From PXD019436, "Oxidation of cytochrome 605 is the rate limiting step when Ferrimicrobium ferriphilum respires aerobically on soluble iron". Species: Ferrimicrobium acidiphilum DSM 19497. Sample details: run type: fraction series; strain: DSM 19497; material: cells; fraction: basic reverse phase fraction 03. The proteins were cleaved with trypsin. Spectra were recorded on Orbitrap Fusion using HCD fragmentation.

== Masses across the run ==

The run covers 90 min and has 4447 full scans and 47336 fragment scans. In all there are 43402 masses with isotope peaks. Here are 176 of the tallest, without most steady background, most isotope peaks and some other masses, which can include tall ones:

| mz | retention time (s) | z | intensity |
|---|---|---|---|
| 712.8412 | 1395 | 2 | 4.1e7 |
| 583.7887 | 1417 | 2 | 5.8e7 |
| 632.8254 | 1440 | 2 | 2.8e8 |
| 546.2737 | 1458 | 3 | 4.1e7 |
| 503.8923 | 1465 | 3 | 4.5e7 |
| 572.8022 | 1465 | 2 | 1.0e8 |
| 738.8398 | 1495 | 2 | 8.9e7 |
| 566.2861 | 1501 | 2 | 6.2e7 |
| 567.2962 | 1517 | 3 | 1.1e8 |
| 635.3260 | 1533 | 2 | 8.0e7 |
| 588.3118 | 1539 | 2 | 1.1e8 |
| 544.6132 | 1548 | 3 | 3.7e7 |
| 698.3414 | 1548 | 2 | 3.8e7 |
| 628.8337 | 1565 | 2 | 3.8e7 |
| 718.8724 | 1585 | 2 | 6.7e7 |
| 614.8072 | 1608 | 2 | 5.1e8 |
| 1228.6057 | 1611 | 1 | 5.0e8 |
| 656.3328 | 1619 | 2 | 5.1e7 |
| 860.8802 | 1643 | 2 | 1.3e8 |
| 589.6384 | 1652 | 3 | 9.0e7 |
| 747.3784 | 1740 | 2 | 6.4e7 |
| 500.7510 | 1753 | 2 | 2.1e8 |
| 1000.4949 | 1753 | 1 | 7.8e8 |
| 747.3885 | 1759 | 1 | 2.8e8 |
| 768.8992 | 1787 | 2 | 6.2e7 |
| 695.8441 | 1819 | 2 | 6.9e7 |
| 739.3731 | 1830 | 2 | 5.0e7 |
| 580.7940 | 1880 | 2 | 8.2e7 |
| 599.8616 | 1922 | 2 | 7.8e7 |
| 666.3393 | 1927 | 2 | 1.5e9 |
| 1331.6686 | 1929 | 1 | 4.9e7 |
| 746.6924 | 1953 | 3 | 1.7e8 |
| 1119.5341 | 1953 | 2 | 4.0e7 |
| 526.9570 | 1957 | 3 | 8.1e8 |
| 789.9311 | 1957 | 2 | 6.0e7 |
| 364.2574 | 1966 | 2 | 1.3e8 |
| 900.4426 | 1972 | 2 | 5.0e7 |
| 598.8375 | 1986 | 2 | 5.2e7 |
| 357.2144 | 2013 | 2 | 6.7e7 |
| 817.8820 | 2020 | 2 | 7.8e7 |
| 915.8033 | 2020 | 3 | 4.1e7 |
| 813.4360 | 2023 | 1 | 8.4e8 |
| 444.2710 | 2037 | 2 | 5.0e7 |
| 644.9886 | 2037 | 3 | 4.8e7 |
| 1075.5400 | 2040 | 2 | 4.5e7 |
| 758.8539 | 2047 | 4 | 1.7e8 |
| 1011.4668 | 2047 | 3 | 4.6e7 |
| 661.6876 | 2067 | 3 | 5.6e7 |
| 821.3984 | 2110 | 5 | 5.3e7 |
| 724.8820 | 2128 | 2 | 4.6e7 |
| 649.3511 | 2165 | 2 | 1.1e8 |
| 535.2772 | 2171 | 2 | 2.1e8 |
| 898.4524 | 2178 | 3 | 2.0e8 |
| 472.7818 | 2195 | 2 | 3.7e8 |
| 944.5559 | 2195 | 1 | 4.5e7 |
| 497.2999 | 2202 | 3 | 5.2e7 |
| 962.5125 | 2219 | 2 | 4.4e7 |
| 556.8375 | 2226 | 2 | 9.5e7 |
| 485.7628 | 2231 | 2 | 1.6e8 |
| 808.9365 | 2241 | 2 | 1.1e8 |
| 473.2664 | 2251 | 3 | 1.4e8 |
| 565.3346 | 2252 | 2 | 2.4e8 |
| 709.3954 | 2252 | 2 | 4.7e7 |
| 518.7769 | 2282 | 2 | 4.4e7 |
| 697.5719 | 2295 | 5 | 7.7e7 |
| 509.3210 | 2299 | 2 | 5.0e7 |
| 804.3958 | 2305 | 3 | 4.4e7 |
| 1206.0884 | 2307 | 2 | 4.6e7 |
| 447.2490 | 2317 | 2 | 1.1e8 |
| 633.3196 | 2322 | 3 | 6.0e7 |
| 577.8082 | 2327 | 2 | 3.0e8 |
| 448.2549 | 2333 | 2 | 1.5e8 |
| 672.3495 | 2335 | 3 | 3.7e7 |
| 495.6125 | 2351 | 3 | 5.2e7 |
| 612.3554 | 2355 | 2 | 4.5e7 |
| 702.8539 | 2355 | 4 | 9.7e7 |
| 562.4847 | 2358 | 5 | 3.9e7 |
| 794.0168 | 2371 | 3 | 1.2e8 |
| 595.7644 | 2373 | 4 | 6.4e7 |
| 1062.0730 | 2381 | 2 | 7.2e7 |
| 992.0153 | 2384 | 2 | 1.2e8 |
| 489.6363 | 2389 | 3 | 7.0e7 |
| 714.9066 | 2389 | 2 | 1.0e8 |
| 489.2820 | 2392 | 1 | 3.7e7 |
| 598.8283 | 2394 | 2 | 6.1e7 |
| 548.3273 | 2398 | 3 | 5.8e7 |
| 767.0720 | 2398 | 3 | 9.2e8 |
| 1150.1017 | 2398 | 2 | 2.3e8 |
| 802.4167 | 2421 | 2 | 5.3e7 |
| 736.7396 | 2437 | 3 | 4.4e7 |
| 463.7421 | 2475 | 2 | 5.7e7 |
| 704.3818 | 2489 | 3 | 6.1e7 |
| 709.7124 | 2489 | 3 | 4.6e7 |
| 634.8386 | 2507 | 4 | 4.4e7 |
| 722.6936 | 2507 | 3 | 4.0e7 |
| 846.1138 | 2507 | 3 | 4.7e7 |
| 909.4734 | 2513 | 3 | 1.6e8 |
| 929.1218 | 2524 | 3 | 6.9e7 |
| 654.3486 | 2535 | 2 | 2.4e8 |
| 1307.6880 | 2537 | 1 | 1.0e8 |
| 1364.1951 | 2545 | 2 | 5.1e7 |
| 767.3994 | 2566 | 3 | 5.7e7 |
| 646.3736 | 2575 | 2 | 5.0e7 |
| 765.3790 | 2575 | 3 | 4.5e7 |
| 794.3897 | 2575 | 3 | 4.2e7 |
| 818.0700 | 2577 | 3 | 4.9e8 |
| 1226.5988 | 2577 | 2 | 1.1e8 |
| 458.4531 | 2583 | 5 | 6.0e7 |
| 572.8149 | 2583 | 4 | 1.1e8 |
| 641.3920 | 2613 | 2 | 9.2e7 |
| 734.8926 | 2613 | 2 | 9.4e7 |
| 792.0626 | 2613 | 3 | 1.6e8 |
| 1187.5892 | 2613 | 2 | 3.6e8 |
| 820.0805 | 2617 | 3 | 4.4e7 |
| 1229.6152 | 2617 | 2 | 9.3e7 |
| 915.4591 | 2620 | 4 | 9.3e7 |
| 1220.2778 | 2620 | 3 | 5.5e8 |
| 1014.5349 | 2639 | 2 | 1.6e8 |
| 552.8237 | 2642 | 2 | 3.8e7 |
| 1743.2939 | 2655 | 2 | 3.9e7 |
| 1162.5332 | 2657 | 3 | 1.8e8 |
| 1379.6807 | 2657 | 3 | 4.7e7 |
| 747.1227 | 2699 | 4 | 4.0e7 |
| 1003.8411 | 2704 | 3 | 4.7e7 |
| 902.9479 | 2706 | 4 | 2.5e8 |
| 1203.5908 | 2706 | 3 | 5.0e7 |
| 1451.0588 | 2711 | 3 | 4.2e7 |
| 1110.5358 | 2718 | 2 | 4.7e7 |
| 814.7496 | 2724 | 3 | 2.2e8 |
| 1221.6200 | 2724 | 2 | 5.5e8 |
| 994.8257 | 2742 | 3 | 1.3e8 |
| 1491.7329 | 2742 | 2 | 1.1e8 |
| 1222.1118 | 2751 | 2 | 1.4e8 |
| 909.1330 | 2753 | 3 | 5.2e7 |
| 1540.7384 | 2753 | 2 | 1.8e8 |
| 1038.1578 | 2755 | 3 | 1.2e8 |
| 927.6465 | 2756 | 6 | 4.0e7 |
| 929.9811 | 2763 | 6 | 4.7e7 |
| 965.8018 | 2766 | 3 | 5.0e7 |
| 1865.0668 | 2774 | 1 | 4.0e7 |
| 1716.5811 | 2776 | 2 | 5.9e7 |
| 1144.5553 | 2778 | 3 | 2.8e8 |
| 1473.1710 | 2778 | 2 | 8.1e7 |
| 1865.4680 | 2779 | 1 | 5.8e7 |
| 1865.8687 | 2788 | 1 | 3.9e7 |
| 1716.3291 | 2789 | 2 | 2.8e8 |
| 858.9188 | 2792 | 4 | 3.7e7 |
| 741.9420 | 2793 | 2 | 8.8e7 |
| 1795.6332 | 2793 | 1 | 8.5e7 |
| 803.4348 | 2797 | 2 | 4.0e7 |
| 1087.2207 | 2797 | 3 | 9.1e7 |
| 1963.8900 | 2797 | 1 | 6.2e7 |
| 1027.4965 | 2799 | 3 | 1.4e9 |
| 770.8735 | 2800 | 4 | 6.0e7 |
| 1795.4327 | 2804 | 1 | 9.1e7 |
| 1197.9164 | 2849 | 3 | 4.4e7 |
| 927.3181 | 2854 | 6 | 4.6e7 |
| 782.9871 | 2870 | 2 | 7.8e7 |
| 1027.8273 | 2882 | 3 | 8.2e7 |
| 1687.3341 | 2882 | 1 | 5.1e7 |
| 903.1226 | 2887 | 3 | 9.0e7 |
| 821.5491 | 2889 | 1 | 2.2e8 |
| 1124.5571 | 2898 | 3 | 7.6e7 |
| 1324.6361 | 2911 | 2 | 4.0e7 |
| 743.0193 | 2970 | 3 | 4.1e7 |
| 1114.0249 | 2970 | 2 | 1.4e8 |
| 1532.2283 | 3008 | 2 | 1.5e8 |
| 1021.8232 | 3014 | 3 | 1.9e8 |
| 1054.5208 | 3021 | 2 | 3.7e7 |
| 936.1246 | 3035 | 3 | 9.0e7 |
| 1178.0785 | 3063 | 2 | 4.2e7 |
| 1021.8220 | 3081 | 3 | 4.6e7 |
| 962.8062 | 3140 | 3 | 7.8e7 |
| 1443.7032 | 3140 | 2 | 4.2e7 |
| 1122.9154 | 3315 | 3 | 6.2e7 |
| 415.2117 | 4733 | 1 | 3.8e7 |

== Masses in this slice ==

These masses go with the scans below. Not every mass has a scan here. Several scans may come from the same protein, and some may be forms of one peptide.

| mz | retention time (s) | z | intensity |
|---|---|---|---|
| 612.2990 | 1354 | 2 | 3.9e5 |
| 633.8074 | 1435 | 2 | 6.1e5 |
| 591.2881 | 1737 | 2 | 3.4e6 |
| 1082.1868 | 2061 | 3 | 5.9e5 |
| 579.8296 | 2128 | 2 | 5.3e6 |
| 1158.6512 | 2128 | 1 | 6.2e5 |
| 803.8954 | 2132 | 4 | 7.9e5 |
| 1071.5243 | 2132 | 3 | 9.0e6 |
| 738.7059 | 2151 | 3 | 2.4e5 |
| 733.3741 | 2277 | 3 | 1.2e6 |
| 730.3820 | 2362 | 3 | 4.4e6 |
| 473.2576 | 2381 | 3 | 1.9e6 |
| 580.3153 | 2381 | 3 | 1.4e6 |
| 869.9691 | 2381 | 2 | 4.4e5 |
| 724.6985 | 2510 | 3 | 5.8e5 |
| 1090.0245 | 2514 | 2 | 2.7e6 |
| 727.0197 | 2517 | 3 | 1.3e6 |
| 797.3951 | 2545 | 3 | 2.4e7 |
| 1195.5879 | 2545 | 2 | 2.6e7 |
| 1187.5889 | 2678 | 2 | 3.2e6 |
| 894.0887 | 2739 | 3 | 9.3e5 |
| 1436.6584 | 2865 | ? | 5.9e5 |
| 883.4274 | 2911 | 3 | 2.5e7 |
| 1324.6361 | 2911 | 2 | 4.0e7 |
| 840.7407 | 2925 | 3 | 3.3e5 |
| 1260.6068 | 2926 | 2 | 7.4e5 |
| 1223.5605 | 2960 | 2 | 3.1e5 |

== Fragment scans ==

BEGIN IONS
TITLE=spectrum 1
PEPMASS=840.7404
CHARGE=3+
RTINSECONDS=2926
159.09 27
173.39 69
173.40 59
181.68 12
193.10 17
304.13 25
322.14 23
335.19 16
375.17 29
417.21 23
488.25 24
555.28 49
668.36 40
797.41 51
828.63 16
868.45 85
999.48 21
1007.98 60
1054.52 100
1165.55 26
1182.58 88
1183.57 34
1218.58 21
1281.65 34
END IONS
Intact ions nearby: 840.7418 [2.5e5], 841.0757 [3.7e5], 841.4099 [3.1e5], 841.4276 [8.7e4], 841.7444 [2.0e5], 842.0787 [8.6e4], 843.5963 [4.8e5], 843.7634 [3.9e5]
Fragment annotation: 1054.52 (y9); 1182.58 (y10); 868.45 (y8); 1007.98 (y17^2); 797.41 (y7); 555.28 (y5); 668.36 (y6); 1281.65 (y11); 159.09 (y3-H2O^2); 1165.55 (y10-NH3); 304.13 (b3-H2O); 488.25 (b5-H2O); 322.14 (b3); 417.21 (b4-H2O); 999.48 (y17-NH3^2); 193.10 (a2); 335.19 (y3)
Plausible peptides:
1. GYTIAPWATDYVQWAELGYTSK 0.90
Protein: Bacterial extracellular solute-binding protein (FEAC_02050, A0A0D8FX36)

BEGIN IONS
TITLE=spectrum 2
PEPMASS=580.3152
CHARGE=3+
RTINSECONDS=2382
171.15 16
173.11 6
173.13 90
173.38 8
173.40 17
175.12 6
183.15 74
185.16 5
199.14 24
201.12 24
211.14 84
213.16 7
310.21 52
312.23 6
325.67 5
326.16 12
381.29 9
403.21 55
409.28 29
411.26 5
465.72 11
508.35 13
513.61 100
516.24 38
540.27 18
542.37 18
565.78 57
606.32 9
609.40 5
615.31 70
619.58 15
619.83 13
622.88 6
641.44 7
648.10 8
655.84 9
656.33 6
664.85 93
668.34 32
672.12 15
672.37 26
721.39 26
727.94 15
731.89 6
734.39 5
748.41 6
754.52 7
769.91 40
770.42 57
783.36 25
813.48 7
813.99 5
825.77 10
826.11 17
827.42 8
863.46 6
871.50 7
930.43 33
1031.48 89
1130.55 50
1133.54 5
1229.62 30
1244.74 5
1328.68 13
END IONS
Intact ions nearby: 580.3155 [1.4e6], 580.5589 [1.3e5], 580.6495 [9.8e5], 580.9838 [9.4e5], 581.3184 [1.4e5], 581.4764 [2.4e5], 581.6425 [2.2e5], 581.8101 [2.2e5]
Fragment annotation: 513.61 (y13^3); 664.85 (y11^2); 173.13 (a2); 1031.48 (y8); 211.14 (int. LP); 183.15 (int. LP-CO); 615.31 (y10^2); 770.42 (y13^2+i); 565.78 (y9^2); 403.21 (y3); 310.21 (int. PLV); 1130.55 (y9); 769.91 (y13^2); 516.24 (y8^2); 930.43 (y7); 668.34 (y5); 1229.62 (y10); 409.28 (int. PLVV); 721.39 (y12^2); 783.36 (y6); 199.14 (int. VV); 201.12 (b2); 540.27 (y4); 171.15 (int. VV-CO); 508.35 (int. PLVVV); 1328.68 (y11); 326.16 (y5-NH3^2); 465.72 (y7^2); 655.84 (y11-H2O^2); 213.16 (int. LV); 312.23 (int. LVV); 175.12 (y1); 656.33 (y11-NH3^2); 185.16 (int. LV-CO); 609.40 (b6); 411.26 (b4)
Plausible peptides:
1. SLPLVVVTFDQHPMR 0.99
Protein: Riboflavin biosynthesis protein (ribF, A0A0D8FWS2)

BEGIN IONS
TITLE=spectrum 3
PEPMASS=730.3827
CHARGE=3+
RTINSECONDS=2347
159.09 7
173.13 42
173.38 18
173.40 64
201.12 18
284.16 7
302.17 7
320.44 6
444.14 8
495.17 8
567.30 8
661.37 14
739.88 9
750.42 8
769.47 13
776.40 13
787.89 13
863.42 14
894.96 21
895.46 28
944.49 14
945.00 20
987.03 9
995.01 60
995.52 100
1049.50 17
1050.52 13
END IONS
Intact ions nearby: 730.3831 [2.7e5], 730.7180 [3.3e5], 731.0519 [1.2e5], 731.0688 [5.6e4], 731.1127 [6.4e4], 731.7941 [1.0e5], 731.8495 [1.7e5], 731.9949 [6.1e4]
Fragment annotation: 995.52 (b9-NH3); 995.01 (y18^2); 173.13 (a2); 895.46 (y16^2+i); 894.96 (y16^2); 945.00 (y17^2+i); 201.12 (b2); 1049.50 (y10); 661.37 (y7); 863.42 (y9); 944.49 (y17^2); 787.89 (y14^2); 159.09 (immonium W); 302.17 (b3); 284.16 (b3-H2O)
Plausible peptides:
1. TVTVTLNPWKWSDGSAVTAR 0.90
Protein: Bacterial extracellular solute-binding protein (FEAC_02050, A0A0D8FX36)

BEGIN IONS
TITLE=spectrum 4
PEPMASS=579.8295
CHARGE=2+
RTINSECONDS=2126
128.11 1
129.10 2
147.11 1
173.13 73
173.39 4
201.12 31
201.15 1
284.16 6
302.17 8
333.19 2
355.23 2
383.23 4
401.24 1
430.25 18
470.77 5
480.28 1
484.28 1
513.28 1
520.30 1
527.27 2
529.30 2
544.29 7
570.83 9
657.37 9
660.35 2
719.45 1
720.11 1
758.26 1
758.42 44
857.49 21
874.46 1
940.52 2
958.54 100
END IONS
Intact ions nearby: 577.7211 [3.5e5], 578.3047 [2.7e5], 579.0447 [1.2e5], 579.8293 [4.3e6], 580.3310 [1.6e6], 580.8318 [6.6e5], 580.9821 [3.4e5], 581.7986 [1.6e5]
Fragment annotation: 958.54 (y8); 173.13 (a2); 758.42 (y6); 201.12 (b2); 857.49 (y7); 430.25 (y3); 657.37 (y5); 570.83 (precursor-H2O^2); 302.17 (b3); 544.29 (y4); 284.16 (b3-H2O); 470.77 (y8-H2O^2); 383.23 (b4-H2O); 527.27 (y4-NH3); 940.52 (y8-H2O); 129.10 (y1-H2O); 333.19 (y2); 484.28 (b5-H2O); 147.11 (y1); 520.30 (y9-H2O^2); 401.24 (b4)
Plausible peptides:
1. TVTVTLNPWK 0.99
Protein: Bacterial extracellular solute-binding protein (FEAC_02050, A0A0D8FX36)

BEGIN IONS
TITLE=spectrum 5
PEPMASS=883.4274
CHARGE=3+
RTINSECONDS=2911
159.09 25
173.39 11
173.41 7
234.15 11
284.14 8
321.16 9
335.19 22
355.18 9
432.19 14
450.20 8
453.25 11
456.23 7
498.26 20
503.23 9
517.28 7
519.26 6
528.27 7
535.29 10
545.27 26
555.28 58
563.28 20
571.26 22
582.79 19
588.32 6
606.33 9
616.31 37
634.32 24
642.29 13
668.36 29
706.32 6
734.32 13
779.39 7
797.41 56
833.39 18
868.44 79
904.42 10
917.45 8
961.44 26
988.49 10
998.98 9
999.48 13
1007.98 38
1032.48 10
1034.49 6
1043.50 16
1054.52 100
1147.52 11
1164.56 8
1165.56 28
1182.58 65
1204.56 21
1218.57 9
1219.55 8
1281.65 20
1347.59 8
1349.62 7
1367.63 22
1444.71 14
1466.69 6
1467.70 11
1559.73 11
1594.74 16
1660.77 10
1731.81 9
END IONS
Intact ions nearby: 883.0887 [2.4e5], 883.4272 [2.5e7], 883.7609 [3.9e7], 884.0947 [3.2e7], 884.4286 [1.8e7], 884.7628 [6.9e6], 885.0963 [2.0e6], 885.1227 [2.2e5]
Relative to scan 1, the neutral mass is about 128.06 Da heavier. The peaks in common include scan 1's y5, y6, y7, y8, y9, y10, y11 and y17^2. Moved by the same mass: that scan's b3 to 450.20 (b5 here).
Fragment annotation: 1054.52 (y9); 868.44 (y8); 1182.58 (y10); 555.28 (y5); 797.41 (y7); 1007.98 (y17^2); 616.31 (b7-H2O); 668.36 (y6); 1165.56 (y10-NH3); 545.27 (b6-H2O); 159.09 (y3-H2O^2); 634.32 (b7); 335.19 (y3); 1367.63 (b13); 1204.56 (b12); 1281.65 (y11); 563.28 (b6); 498.26 (y4); 582.79 (y10-H2O^2); 1594.74 (b15); 1043.50 (y18^2); 432.19 (b5-H2O); 1444.71 (y12); 734.32 (int. PWATDY); 999.48 (y17-NH3^2); 234.15 (y2); 1559.73 (y13); 1467.70 (b14+i); 1660.77 (y14); 535.29 (a6); 988.49 (b10); 606.33 (a7); 355.18 (int. APW); 1731.81 (y15); 998.98 (y17-H2O^2); 1164.56 (y10-H2O); 450.20 (b5); 284.14 (int. PW); 917.45 (b9); 1349.62 (b13-H2O); 779.39 (y7-H2O); 456.23 (int. PWAT); 1034.49 (y18-H2O^2); 1466.69 (b14); 519.26 (y9-NH3^2)
Plausible peptides:
1. AGGYTIAPWATDYVQWAELGYTSK 0.99
Protein: Bacterial extracellular solute-binding protein (FEAC_02050, A0A0D8FX36)

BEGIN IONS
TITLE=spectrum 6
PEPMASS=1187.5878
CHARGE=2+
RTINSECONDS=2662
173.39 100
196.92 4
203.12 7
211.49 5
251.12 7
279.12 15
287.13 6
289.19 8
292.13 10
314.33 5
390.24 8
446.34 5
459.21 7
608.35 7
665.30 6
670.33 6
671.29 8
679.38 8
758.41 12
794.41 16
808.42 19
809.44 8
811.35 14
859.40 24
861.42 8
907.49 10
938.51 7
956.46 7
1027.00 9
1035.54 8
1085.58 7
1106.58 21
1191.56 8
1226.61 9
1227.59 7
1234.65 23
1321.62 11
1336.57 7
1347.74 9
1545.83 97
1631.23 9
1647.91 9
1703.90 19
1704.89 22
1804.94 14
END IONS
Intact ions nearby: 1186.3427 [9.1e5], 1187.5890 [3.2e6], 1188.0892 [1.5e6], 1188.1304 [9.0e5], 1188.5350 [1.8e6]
Fragment annotation: 1545.83 (y15); 1234.65 (y12); 1704.89 (y17+i); 1106.58 (y11); 1703.90 (y17); 808.42 (y8); 279.12 (b2); 811.35 (b7-H2O); 1804.94 (y18); 1321.62 (b12-H2O); 292.13 (int. YQ); 907.49 (y9); 1347.74 (y13); 1035.54 (y10); 289.19 (y3); 679.38 (y7); 671.29 (b5); 390.24 (y4); 251.12 (a2); 608.35 (y6); 287.13 (int. QTG)
Plausible peptides:
1. FMYQTGTPTLQAQVEAFATAAK 0.99
Protein: Bacterial extracellular solute-binding protein (FEAC_02050, A0A0D8FX36)

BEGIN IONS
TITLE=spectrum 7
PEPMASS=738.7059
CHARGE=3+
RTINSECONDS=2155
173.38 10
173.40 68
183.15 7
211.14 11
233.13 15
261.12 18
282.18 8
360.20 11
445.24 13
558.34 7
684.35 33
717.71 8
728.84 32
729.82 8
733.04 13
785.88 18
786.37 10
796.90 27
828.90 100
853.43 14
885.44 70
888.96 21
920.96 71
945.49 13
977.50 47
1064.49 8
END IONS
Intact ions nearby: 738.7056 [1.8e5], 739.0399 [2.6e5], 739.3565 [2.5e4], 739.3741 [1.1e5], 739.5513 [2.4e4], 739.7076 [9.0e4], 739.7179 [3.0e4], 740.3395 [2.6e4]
Fragment annotation: 828.90 (y15^2); 920.96 (y17^2); 885.44 (y16^2); 977.50 (y18^2); 684.35 (y19^3); 728.84 (y13^2); 796.90 (y15-CH4SO^2); 888.96 (y17-CH4SO^2); 261.12 (b2); 233.13 (a2); 853.43 (y16-CH4SO^2); 445.24 (b4); 360.20 (y4); 211.14 (int. PL); 282.18 (int. PLA); 183.15 (int. PL-CO)
Plausible peptides:
1. YPLAISLGTRPM[+15.9949]YYPDGGAR 0.90
Protein: Riboflavin biosynthesis protein (ribF, A0A0D8FWS2)

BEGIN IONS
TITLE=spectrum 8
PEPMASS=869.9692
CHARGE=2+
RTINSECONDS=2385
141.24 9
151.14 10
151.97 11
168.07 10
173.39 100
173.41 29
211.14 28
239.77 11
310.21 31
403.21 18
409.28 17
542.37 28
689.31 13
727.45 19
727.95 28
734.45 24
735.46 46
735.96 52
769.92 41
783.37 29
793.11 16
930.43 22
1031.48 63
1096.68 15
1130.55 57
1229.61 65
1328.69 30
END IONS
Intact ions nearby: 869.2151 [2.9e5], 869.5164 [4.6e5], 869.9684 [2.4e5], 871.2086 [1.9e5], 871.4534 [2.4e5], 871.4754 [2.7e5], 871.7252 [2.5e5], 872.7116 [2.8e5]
The same neutral mass as scan 2, in a different charge state and at about the same time. Recurring here: that scan's y3, y6, y7, y8, y9, y10, y11 and y13^2.
Fragment annotation: 1229.61 (y10); 1031.48 (y8); 1130.55 (y9); 769.92 (y13^2); 310.21 (int. PLV); 1328.69 (y11); 783.37 (y6); 930.43 (y7); 403.21 (y3); 409.28 (int. PLVV)
Plausible peptides:
1. SLPLVVVTFDQHPMR 0.99
Protein: Riboflavin biosynthesis protein (ribF, A0A0D8FWS2)

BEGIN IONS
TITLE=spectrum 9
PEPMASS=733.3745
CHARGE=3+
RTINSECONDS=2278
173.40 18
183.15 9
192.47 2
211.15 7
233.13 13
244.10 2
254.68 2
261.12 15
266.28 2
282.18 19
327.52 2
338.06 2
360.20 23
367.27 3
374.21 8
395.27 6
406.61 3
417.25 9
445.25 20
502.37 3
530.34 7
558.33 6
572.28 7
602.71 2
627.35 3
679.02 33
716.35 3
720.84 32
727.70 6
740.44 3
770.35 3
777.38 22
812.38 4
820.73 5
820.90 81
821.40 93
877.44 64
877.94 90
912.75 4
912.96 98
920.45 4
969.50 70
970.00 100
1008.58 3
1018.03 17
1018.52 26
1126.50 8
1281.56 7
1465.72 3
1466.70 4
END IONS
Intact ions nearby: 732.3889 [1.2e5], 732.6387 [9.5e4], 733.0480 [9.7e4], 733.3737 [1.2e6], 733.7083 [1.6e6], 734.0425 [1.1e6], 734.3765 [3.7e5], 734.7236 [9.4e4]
Against scan 7, the neutral mass is about 15.99 Da lighter. The peaks in common include scan 7's b2, b4 and y4. Moved by the same mass, divided by the ion's charge: scan 7's y13^2 to 720.84, y15^2 to 820.90, y16^2 to 877.44, y17^2 to 912.96, y18^2 to 969.50.
Fragment annotation: 970.00 (y18^2+i); 912.96 (y17^2); 821.40 (y15^2+i); 877.94 (y16^2+i); 820.90 (y15^2); 969.50 (y18^2); 877.44 (y16^2); 679.02 (y19^3); 720.84 (y13^2); 1018.52 (y19^2+i); 360.20 (y4); 777.38 (y14^2); 445.25 (b4); 282.18 (int. PLA); 1018.03 (y19^2); 261.12 (b2); 233.13 (a2); 183.15 (int. PL-CO); 417.25 (a4); 374.21 (b3); 1126.50 (y10); 530.34 (a5); 572.28 (y6); 211.15 (int. PL); 395.27 (int. PLAI); 727.70 (precursor-NH3^3); 558.33 (b5); 812.38 (y15-NH3^2); 627.35 (b6-H2O)
Plausible peptides:
1. YPLAISLGTRPMYYPDGGAR 0.99
Protein: Riboflavin biosynthesis protein (ribF, A0A0D8FWS2)

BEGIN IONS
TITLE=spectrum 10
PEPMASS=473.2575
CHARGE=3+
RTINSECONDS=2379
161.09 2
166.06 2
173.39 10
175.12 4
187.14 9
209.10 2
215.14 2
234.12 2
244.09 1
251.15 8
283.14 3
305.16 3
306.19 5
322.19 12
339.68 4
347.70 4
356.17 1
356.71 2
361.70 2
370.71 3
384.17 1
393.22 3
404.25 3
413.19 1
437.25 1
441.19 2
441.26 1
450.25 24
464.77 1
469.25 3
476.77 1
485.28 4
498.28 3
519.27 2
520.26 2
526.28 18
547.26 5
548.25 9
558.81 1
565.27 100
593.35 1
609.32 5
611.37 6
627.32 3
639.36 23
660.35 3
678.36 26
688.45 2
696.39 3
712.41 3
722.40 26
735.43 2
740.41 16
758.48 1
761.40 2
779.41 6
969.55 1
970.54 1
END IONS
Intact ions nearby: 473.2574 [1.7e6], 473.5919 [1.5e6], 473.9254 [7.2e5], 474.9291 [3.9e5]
Fragment annotation: 565.27 (y5); 678.36 (y6); 722.40 (b7-H2O); 450.25 (y4); 639.36 (b6); 526.28 (b5); 740.41 (b7); 322.19 (b3); 187.14 (int. IT-CO); 548.25 (y5-NH3); 251.15 (b2); 779.41 (y7); 611.37 (a6); 339.68 (y6^2); 175.12 (y1); 498.28 (a5); 283.14 (y5^2); 370.71 (b7^2); 712.41 (a7); 469.25 (b4); 305.16 (y2-NH3); 393.22 (y3); 215.14 (int. IT); 361.70 (b7-H2O^2); 209.10 (int. HA); 761.40 (y7-H2O); 441.26 (a4); 356.17 (int. HAF); 244.09 (int. N[+0.9840]GA); 413.19 (int. HAFG)
Plausible peptides:
1. LHAFGITLN[+0.9840]GAFR 0.99
Protein: Glycosyltransferase RgtA/B/C/D-like domain-containing protein (FEAC_15060, A0A0D8FUW1)

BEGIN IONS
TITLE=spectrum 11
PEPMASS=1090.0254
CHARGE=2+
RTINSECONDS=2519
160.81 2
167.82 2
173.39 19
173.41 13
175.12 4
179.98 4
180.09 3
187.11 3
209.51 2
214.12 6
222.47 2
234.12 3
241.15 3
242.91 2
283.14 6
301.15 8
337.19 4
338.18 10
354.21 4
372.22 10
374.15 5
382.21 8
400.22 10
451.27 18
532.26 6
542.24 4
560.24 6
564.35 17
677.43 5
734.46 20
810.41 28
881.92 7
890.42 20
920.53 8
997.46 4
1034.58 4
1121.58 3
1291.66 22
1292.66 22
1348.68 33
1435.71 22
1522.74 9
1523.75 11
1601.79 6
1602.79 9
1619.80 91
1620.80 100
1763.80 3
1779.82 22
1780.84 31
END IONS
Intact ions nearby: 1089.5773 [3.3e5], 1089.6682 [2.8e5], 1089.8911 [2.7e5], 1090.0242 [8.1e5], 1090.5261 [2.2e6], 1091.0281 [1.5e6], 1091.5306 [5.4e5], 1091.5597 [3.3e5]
Fragment annotation: 1620.80 (y14+i); 1619.80 (y14); 1348.68 (y11); 1780.84 (y15+i); 810.41 (y14^2); 1779.82 (y15); 1292.66 (y10+i); 1291.66 (y10); 1435.71 (y12); 734.46 (y6); 890.42 (y15^2); 451.27 (y3); 564.35 (y4); 1523.75 (y13+i); 400.22 (b5); 338.18 (y2); 372.22 (a5); 1522.74 (y13); 1602.79 (y14-H2O+i); 301.15 (b4); 920.53 (y7); 382.21 (b5-H2O); 532.26 (a6); 283.14 (b4-H2O); 560.24 (b6); 1601.79 (y14-H2O); 214.12 (int. VGG); 374.15 (int. GGVC[+57.0215]); 175.12 (y1); 1034.58 (y8); 542.24 (b6-H2O); 187.11 (b2)
Plausible peptides:
1. SVGGVC[+57.0215]PSSGPC[+57.0215]NWGIILYR 0.99
Protein: Bacterial extracellular solute-binding protein (FEAC_02050, A0A0D8FX36)

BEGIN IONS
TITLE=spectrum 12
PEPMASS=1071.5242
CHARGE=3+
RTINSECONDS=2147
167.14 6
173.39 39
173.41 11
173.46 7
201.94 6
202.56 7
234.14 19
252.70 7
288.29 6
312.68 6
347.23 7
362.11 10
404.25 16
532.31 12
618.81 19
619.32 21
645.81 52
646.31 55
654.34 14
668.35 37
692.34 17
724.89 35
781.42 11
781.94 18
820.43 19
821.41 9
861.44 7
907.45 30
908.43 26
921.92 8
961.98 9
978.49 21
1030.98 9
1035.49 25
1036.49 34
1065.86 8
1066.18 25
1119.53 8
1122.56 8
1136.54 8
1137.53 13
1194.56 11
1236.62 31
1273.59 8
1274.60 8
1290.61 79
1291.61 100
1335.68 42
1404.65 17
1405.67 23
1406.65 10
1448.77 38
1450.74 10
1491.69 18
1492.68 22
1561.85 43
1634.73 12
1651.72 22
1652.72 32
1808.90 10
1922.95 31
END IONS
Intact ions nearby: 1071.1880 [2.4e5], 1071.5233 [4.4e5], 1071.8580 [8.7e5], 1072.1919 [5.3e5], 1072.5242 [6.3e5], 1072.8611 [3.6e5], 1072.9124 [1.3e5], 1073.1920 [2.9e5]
Fragment annotation: 1291.61 (y14+i); 1290.61 (y14); 646.31 (y14^2+i); 645.81 (y14^2); 1561.85 (b17); 1335.68 (b15); 1448.77 (b16); 668.35 (b15^2); 724.89 (b16^2); 1652.72 (y17+i); 1236.62 (b14); 1922.95 (b20); 1035.49 (y11); 1492.68 (y16+i); 1651.72 (y17); 619.32 (b14^2+i); 234.14 (y2); 618.81 (b14^2); 820.43 (b8); 1491.69 (y16); 692.34 (y7); 1404.65 (y15); 404.25 (y4); 532.31 (y6); 781.42 (b17^2); 362.11 (int. C[+57.0215]SN); 1808.90 (b19); 961.98 (b20^2); 1274.60 (y14-NH3+i); 1273.59 (y14-NH3); 1122.56 (b12); 1136.54 (y12); 1065.86 (precursor-NH3^3); 861.44 (b18^2); 347.23 (y3)
Plausible peptides:
1. ALLAAHGWSAGSGGVLIC[+57.0215]SNPGTGASQC[+57.0215]GAGISK 0.90
Protein: Bacterial extracellular solute-binding protein (FEAC_02050, A0A0D8FX36)

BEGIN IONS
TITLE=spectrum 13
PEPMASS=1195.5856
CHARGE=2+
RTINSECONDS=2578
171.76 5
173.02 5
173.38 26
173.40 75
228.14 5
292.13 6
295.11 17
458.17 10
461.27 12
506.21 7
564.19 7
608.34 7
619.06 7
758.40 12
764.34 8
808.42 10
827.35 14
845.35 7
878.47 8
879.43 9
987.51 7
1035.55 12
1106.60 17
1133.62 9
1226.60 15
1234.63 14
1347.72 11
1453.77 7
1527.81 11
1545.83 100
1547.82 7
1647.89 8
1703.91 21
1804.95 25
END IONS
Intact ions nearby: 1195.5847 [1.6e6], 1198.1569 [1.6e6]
Against scan 6, the neutral mass is about 16.00 Da heavier. Shared peaks include that scan's y8, y10, y11, y12, y13, y15, y17 and y18. Shifted by that mass: scan 6's b2 to 295.11.
Fragment annotation: 1545.83 (y15); 1804.95 (y18); 1703.91 (y17); 1106.60 (y11); 295.11 (b2); 827.35 (b7-H2O); 1234.63 (y12); 461.27 (y5); 1035.55 (y10); 1527.81 (y15-H2O); 1347.72 (y13); 808.42 (y8); 458.17 (b3); 845.35 (b7); 608.34 (y6); 292.13 (int. YQ)
Plausible peptides:
1. FM[+15.9949]YQTGTPTLQAQVEAFATAAK 0.99
Protein: Bacterial extracellular solute-binding protein (FEAC_02050, A0A0D8FX36)

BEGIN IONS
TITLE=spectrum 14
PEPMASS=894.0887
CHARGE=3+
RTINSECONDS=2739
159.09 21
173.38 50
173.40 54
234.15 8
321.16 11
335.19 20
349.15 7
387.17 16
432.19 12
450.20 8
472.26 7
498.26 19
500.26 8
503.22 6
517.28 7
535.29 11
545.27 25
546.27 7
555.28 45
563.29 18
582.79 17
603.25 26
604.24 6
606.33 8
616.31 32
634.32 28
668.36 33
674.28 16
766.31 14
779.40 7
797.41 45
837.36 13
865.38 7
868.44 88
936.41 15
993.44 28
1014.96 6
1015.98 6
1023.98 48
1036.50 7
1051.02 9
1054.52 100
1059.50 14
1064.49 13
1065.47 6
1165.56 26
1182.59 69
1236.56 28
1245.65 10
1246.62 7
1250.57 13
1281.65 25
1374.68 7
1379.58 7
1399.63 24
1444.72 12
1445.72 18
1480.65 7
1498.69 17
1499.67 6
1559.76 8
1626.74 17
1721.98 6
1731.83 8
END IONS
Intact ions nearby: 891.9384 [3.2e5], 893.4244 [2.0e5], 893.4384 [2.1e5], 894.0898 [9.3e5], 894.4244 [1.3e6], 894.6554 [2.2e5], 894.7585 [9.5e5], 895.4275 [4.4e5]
Against scan 5, this peptide measures about 31.98 Da heavier. Recurring here: scan 5's y6, y7, y8, y9, y10, y11, y12 and y15. Moved by the same mass, divided by the ion's charge: scan 5's b12 to 1236.56, b13 to 1399.63, b14 to 1498.69, b15 to 1626.74, y17^2 to 1023.98.
Fragment annotation: 1054.52 (y9); 868.44 (y8); 1182.59 (y10); 1023.98 (y17^2); 797.41 (y7); 555.28 (y5); 668.36 (y6); 616.31 (b7-H2O); 1236.56 (b12); 634.32 (b7); 1165.56 (y10-NH3); 603.25 (int. PW[+31.9898]ATD); 545.27 (b6-H2O); 1281.65 (y11); 1399.63 (b13); 335.19 (y3); 498.26 (y4); 563.29 (b6); 1445.72 (y12+i); 1498.69 (b14); 1626.74 (b15); 582.79 (y10-H2O^2); 387.17 (int. APW[+31.9898]); 766.31 (int. PW[+31.9898]ATDY); 1059.50 (y18^2); 1444.72 (y12); 432.19 (b5-H2O); 535.29 (a6); 321.16 (a4); 606.33 (a7); 1731.83 (y15); 450.20 (b5); 234.15 (y2); 779.40 (y7-H2O); 349.15 (b4)
Plausible peptides:
1. AGGYTIAPW[+31.9898]ATDYVQWAELGYTSK 0.85
Protein: Bacterial extracellular solute-binding protein (FEAC_02050, A0A0D8FX36)

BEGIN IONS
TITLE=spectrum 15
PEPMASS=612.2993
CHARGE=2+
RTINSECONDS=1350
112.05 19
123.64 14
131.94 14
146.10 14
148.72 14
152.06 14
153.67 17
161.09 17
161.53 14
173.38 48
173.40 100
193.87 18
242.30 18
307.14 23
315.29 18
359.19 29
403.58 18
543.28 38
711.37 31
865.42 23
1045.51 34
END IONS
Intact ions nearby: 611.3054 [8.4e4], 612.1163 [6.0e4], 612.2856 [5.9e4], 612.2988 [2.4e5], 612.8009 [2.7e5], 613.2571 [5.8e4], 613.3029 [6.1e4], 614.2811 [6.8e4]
Fragment annotation: nothing assigned
Plausible peptides: not identified

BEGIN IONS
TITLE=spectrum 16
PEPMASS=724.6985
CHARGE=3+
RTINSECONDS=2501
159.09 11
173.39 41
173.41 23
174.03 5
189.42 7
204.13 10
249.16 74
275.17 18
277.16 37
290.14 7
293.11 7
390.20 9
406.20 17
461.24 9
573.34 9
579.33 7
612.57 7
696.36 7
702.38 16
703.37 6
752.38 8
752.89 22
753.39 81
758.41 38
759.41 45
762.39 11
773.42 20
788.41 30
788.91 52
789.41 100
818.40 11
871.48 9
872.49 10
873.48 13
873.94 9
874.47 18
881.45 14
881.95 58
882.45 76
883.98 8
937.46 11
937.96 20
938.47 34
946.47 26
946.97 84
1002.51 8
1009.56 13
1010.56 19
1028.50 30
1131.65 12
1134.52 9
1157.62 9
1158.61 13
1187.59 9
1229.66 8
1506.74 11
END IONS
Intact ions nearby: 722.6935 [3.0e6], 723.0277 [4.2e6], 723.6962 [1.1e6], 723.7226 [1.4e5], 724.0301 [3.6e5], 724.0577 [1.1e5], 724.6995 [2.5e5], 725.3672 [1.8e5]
Fragment annotation: 773.42 (y7); 874.47 (y8); 702.38 (y6); 762.39 (b7); 818.40 (y15-NH3^2); 573.34 (y5); 1002.51 (y9)
Plausible peptides:
1. LSGYVLESFSSQTAEVDALR 0.90
Protein: Bacterial extracellular solute-binding protein (FEAC_02050, A0A0D8FX36)

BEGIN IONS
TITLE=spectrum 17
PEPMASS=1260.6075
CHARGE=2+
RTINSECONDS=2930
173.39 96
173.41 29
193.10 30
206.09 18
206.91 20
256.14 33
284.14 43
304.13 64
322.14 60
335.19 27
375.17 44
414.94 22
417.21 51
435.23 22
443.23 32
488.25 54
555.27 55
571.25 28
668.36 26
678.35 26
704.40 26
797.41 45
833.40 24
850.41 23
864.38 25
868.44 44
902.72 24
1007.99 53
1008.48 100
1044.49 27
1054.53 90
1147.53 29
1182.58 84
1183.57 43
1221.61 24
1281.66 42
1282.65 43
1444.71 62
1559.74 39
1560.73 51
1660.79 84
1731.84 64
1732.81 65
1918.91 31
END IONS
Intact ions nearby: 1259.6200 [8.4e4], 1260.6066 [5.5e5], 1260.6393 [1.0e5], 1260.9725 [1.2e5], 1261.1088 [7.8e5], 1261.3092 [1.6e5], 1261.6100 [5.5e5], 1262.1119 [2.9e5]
Same neutral mass as scan 1, in a different charge state and at about the same time. The peaks in common include that scan's y5, y6, y7, y8, y9, y10, y11 and y17^2.
Fragment annotation: 1008.48 (y17^2+i); 1054.53 (y9); 1182.58 (y10); 1660.79 (y14); 1731.84 (y15); 304.13 (b3-H2O); 1444.71 (y12); 322.14 (b3); 555.27 (y5); 488.25 (b5-H2O); 1007.99 (y17^2); 417.21 (b4-H2O); 1560.73 (y13+i); 797.41 (y7); 868.44 (y8); 284.14 (int. PW); 1282.65 (y11+i); 1281.66 (y11); 1559.74 (y13); 256.14 (int. PW-CO); 193.10 (a2); 571.25 (int. PWATD); 335.19 (y3); 668.36 (y6); 435.23 (b4)
Plausible peptides:
1. GYTIAPWATDYVQWAELGYTSK 0.99
Protein: Bacterial extracellular solute-binding protein (FEAC_02050, A0A0D8FX36)

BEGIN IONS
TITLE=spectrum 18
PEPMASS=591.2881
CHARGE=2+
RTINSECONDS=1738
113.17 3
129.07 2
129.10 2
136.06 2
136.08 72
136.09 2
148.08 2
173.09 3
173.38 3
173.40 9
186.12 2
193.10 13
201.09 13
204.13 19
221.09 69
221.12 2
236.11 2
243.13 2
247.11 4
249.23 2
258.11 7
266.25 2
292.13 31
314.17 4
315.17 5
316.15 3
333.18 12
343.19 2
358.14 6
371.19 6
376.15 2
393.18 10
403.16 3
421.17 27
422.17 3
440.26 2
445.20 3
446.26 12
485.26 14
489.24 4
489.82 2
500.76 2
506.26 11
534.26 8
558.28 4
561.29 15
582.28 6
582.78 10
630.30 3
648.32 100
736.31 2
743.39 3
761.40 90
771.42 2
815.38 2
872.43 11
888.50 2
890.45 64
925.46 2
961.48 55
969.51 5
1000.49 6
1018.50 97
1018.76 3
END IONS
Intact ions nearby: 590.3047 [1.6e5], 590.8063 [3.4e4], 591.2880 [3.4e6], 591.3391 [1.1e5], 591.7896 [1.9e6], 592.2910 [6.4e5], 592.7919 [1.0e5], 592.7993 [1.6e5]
Fragment annotation: 648.32 (y6); 1018.50 (y10); 761.40 (y7); 136.08 (immonium Y); 221.09 (b2); 890.45 (y8); 961.48 (y9); 292.13 (b3); 421.17 (b4); 204.13 (y2); 561.29 (y5); 193.10 (a2); 201.09 (int. AQ[+0.9840]); 333.18 (y3); 446.26 (y4); 506.26 (a5); 872.43 (y8-H2O); 393.18 (a4); 582.78 (precursor-NH3^2); 534.26 (b5); 258.11 (int. GAQ[+0.9840]); 582.28 (precursor-H2O^2); 371.19 (int. GAQ[+0.9840]I); 1000.49 (y10-H2O); 315.17 (y3-H2O); 314.17 (int. AQ[+0.9840]I); 316.15 (y3-NH3); 173.09 (int. AQ[+0.9840]-CO); 403.16 (b4-H2O); 630.30 (y6-H2O); 445.20 (int. Q[+0.9840]ISD); 743.39 (y7-H2O); 129.07 (int. GA); 736.31 (b7); 500.76 (y10-H2O^2); 186.12 (y2-H2O); 129.10 (y1-H2O); 243.13 (int. Q[+0.9840]I)
Plausible peptides:
1. YGAQ[+0.9840]ISDLEGK 0.99
Protein: Uncharacterized protein (FEAC_02510, A0A0D8FY44)

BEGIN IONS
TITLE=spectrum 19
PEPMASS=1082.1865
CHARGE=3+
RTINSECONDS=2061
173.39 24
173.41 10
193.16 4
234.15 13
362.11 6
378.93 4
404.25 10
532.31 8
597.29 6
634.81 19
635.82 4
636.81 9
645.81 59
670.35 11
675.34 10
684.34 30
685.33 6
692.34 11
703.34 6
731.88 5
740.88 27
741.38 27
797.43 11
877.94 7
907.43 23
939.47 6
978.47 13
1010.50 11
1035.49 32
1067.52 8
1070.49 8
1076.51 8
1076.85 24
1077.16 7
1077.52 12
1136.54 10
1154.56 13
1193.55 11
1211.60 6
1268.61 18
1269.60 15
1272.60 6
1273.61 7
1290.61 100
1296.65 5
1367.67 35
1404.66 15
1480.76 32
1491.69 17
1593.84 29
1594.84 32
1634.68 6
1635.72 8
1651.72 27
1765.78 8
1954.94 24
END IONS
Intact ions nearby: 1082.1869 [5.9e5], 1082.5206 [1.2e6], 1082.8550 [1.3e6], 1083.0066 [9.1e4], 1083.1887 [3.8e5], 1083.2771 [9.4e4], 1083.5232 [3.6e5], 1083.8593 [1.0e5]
Compared with scan 12, this peptide measures about 31.99 Da heavier. Shared peaks include scan 12's y7, y11, y12, y14, y14^2, y15, y16 and y17. Shifted by that mass, divided by the ion's charge: that scan's b12 to 1154.56, b14 to 1268.61, b14^2 to 634.81, b15 to 1367.67, b15^2 to 684.34.
Fragment annotation: 1290.61 (y14); 645.81 (y14^2); 1367.67 (b15); 1594.84 (b17+i); 1035.49 (y11); 1480.76 (b16); 684.34 (b15^2); 1593.84 (b17); 1651.72 (y17); 741.38 (b16^2+i); 740.88 (b16^2); 1076.85 (precursor-NH3^3+i); 1954.94 (b20); 907.43 (y9); 634.81 (b14^2); 1268.61 (b14); 1491.69 (y16); 1404.66 (y15); 978.47 (y10); 234.15 (y2); 1154.56 (b12); 692.34 (y7); 1193.55 (y13); 1010.50 (b10); 797.43 (b17^2); 1136.54 (y12); 675.34 (b15-H2O^2); 404.25 (y4); 636.81 (y14-H2O^2); 1067.52 (b11); 532.31 (y6); 1076.51 (precursor-NH3^3); 1273.61 (y14-H2O+i); 362.11 (int. C[+57.0215]SN); 1211.60 (b13); 1634.68 (y17-NH3); 597.29 (y13^2); 1272.60 (y14-H2O); 939.47 (b9); 731.88 (b16-H2O^2)
Plausible peptides:
1. ALLAAHGW[+31.9898]SAGSGGVLIC[+57.0215]SNPGTGASQC[+57.0215]GAGISK 0.75
Protein: Bacterial extracellular solute-binding protein (FEAC_02050, A0A0D8FX36), if the peptide is right

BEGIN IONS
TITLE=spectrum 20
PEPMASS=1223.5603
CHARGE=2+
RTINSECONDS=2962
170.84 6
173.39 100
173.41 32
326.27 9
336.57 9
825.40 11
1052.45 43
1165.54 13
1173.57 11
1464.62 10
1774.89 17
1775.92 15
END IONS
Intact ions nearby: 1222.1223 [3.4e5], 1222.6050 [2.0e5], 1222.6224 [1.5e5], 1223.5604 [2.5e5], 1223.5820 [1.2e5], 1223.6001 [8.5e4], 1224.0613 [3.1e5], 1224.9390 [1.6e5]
Fragment annotation: 1052.45 (y11); 1165.54 (y12); 825.40 (b6)
Plausible peptides:
1. TFLWNYGQGDVLPTGGQMFGSGN 0.60
Protein: Bacterial extracellular solute-binding protein (FEAC_02050, A0A0D8FX36), if the peptide is right

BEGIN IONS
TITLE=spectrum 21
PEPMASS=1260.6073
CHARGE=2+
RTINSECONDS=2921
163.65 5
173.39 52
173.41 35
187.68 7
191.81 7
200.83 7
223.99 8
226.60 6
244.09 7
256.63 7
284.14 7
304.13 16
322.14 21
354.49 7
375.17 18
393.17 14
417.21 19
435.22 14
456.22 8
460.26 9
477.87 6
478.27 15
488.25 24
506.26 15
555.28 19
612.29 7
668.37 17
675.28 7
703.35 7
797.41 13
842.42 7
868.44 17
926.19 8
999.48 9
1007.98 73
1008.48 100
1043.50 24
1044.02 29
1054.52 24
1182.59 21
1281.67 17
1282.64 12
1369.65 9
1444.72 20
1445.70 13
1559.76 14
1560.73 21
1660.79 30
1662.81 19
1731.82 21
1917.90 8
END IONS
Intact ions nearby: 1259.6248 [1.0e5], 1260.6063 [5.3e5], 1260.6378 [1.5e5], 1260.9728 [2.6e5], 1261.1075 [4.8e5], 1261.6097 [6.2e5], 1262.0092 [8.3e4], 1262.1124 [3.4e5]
Same precursor as scan 17 and at about the same time. The peaks in common include that scan's y9, y10, y11, y12, y13, y14, y15 and y17^2.
Fragment annotation: 1008.48 (y17^2+i); 1007.98 (y17^2); 1660.79 (y14); 1054.52 (y9); 1043.50 (y18^2); 488.25 (b5-H2O); 322.14 (b3); 1182.59 (y10); 1731.82 (y15); 1444.72 (y12); 555.28 (y5); 417.21 (b4-H2O); 668.37 (y6); 1281.67 (y11); 868.44 (y8); 304.13 (b3-H2O); 506.26 (b5); 478.27 (a5); 435.22 (b4); 1559.76 (y13); 797.41 (y7); 999.48 (y17-NH3^2); 1917.90 (y16); 456.22 (int. PWAT); 842.42 (b8-H2O)
Plausible peptides:
1. GYTIAPWATDYVQWAELGYTSK 0.99
Protein: Bacterial extracellular solute-binding protein (FEAC_02050, A0A0D8FX36)

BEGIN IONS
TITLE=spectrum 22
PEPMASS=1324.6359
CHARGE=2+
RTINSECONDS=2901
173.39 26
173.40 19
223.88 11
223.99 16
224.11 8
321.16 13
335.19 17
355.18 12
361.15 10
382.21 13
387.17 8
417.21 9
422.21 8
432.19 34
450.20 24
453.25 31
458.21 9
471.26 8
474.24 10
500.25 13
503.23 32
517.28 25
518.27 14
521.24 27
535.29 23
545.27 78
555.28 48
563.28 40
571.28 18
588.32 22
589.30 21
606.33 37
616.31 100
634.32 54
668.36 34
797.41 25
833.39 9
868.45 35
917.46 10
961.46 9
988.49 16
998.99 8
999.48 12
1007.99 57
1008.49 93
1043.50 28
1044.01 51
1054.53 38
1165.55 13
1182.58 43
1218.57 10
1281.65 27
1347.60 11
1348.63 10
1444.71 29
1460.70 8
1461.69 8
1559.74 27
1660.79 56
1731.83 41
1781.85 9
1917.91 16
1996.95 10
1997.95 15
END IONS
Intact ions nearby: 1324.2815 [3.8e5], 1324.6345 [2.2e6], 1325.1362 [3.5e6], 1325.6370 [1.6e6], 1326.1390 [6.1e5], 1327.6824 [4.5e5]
The same neutral mass as scan 5, in a different charge state and at about the same time. Shared peaks include that scan's y10, y11, y12, y13, y14, y15, y17^2 and y18^2.
Fragment annotation: 616.31 (b7-H2O); 1008.49 (y17^2+i); 545.27 (b6-H2O); 1007.99 (y17^2); 1660.79 (y14); 634.32 (b7); 1044.01 (y18^2+i); 555.28 (y5); 1182.58 (y10); 1731.83 (y15); 563.28 (b6); 1054.53 (y9); 606.33 (a7); 868.45 (y8); 432.19 (b5-H2O); 668.36 (y6); 1444.71 (y12); 1043.50 (y18^2); 1281.65 (y11); 1559.74 (y13); 797.41 (y7); 450.20 (b5); 535.29 (a6); 335.19 (y3); 1917.91 (y16); 988.49 (b10); 1997.95 (y17-H2O+i); 500.25 (int. WAEL); 1165.55 (y10-NH3); 355.18 (int. APW); 917.46 (b9); 1996.95 (y17-H2O); 387.17 (int. WAE); 422.21 (a5)
Plausible peptides:
1. AGGYTIAPWATDYVQWAELGYTSK 0.99
Protein: Bacterial extracellular solute-binding protein (FEAC_02050, A0A0D8FX36)

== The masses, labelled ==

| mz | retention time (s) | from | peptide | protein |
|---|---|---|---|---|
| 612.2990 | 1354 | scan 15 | no label | - |
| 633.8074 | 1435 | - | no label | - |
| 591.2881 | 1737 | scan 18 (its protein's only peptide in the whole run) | YGAQ[+0.9840]ISDLEGK | Uncharacterized protein (A0A0D8FY44) (rests on one peptide) |
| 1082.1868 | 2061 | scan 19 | ALLAAHGW[+31.9898]SAGSGGVLIC[+57.0215]SNPGTGASQC[+57.0215]GAGISK (uncertain) | Bacterial extracellular solute-binding protein (A0A0D8FX36), if the peptide is right |
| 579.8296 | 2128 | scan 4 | TVTVTLNPWK | Bacterial extracellular solute-binding protein (A0A0D8FX36) |
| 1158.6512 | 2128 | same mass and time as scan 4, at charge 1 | TVTVTLNPWK | Bacterial extracellular solute-binding protein (A0A0D8FX36) |
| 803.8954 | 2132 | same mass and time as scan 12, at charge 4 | ALLAAHGWSAGSGGVLIC[+57.0215]SNPGTGASQC[+57.0215]GAGISK | Bacterial extracellular solute-binding protein (A0A0D8FX36) |
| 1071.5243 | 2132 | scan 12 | ALLAAHGWSAGSGGVLIC[+57.0215]SNPGTGASQC[+57.0215]GAGISK | Bacterial extracellular solute-binding protein (A0A0D8FX36) |
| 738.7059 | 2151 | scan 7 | YPLAISLGTRPM[+15.9949]YYPDGGAR | ribF |
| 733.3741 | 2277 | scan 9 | YPLAISLGTRPMYYPDGGAR | ribF |
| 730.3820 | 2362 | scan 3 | TVTVTLNPWKWSDGSAVTAR | Bacterial extracellular solute-binding protein (A0A0D8FX36) |
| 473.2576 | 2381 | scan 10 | LHAFGITLN[+0.9840]GAFR | Glycosyltransferase RgtA/B/C/D-like domain-containing protein (A0A0D8FUW1) |
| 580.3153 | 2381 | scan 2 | SLPLVVVTFDQHPMR | ribF |
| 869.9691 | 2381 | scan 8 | SLPLVVVTFDQHPMR | ribF |
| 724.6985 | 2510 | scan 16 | LSGYVLESFSSQTAEVDALR | Bacterial extracellular solute-binding protein (A0A0D8FX36) |
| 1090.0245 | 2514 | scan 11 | SVGGVC[+57.0215]PSSGPC[+57.0215]NWGIILYR | Bacterial extracellular solute-binding protein (A0A0D8FX36) |
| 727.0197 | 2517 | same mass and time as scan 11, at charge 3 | SVGGVC[+57.0215]PSSGPC[+57.0215]NWGIILYR | Bacterial extracellular solute-binding protein (A0A0D8FX36) |
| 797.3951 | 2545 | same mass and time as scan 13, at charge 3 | FM[+15.9949]YQTGTPTLQAQVEAFATAAK | Bacterial extracellular solute-binding protein (A0A0D8FX36) |
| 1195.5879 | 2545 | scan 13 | FM[+15.9949]YQTGTPTLQAQVEAFATAAK | Bacterial extracellular solute-binding protein (A0A0D8FX36) |
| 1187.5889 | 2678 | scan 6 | FMYQTGTPTLQAQVEAFATAAK | Bacterial extracellular solute-binding protein (A0A0D8FX36) |
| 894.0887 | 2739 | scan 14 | AGGYTIAPW[+31.9898]ATDYVQWAELGYTSK | Bacterial extracellular solute-binding protein (A0A0D8FX36) |
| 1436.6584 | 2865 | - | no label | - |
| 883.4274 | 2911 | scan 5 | AGGYTIAPWATDYVQWAELGYTSK | Bacterial extracellular solute-binding protein (A0A0D8FX36) |
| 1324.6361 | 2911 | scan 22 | AGGYTIAPWATDYVQWAELGYTSK | Bacterial extracellular solute-binding protein (A0A0D8FX36) |
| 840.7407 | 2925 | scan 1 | GYTIAPWATDYVQWAELGYTSK | Bacterial extracellular solute-binding protein (A0A0D8FX36) |
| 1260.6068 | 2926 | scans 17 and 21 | GYTIAPWATDYVQWAELGYTSK | Bacterial extracellular solute-binding protein (A0A0D8FX36) |
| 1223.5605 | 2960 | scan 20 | TFLWNYGQGDVLPTGGQMFGSGN (uncertain) | Bacterial extracellular solute-binding protein (A0A0D8FX36), if the peptide is right |

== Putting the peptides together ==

- Scans 1, 3, 4, 5, 6, 11, 12, 13, 14, 16, 17, 21 and 22: 8 peptides of Bacterial extracellular solute-binding protein (FEAC_02050, A0A0D8FX36). These scans cover residues 112-131, 276-295, 317-340, 407-440, 448-469 and 487-506 of its 605 residues. Scans 19 and 20 may belong here too.
- Scans 2, 7, 8 and 9: 2 peptides of Riboflavin biosynthesis protein (ribF, A0A0D8FWS2). These scans cover residues 46-60 and 246-265 of its 326 residues.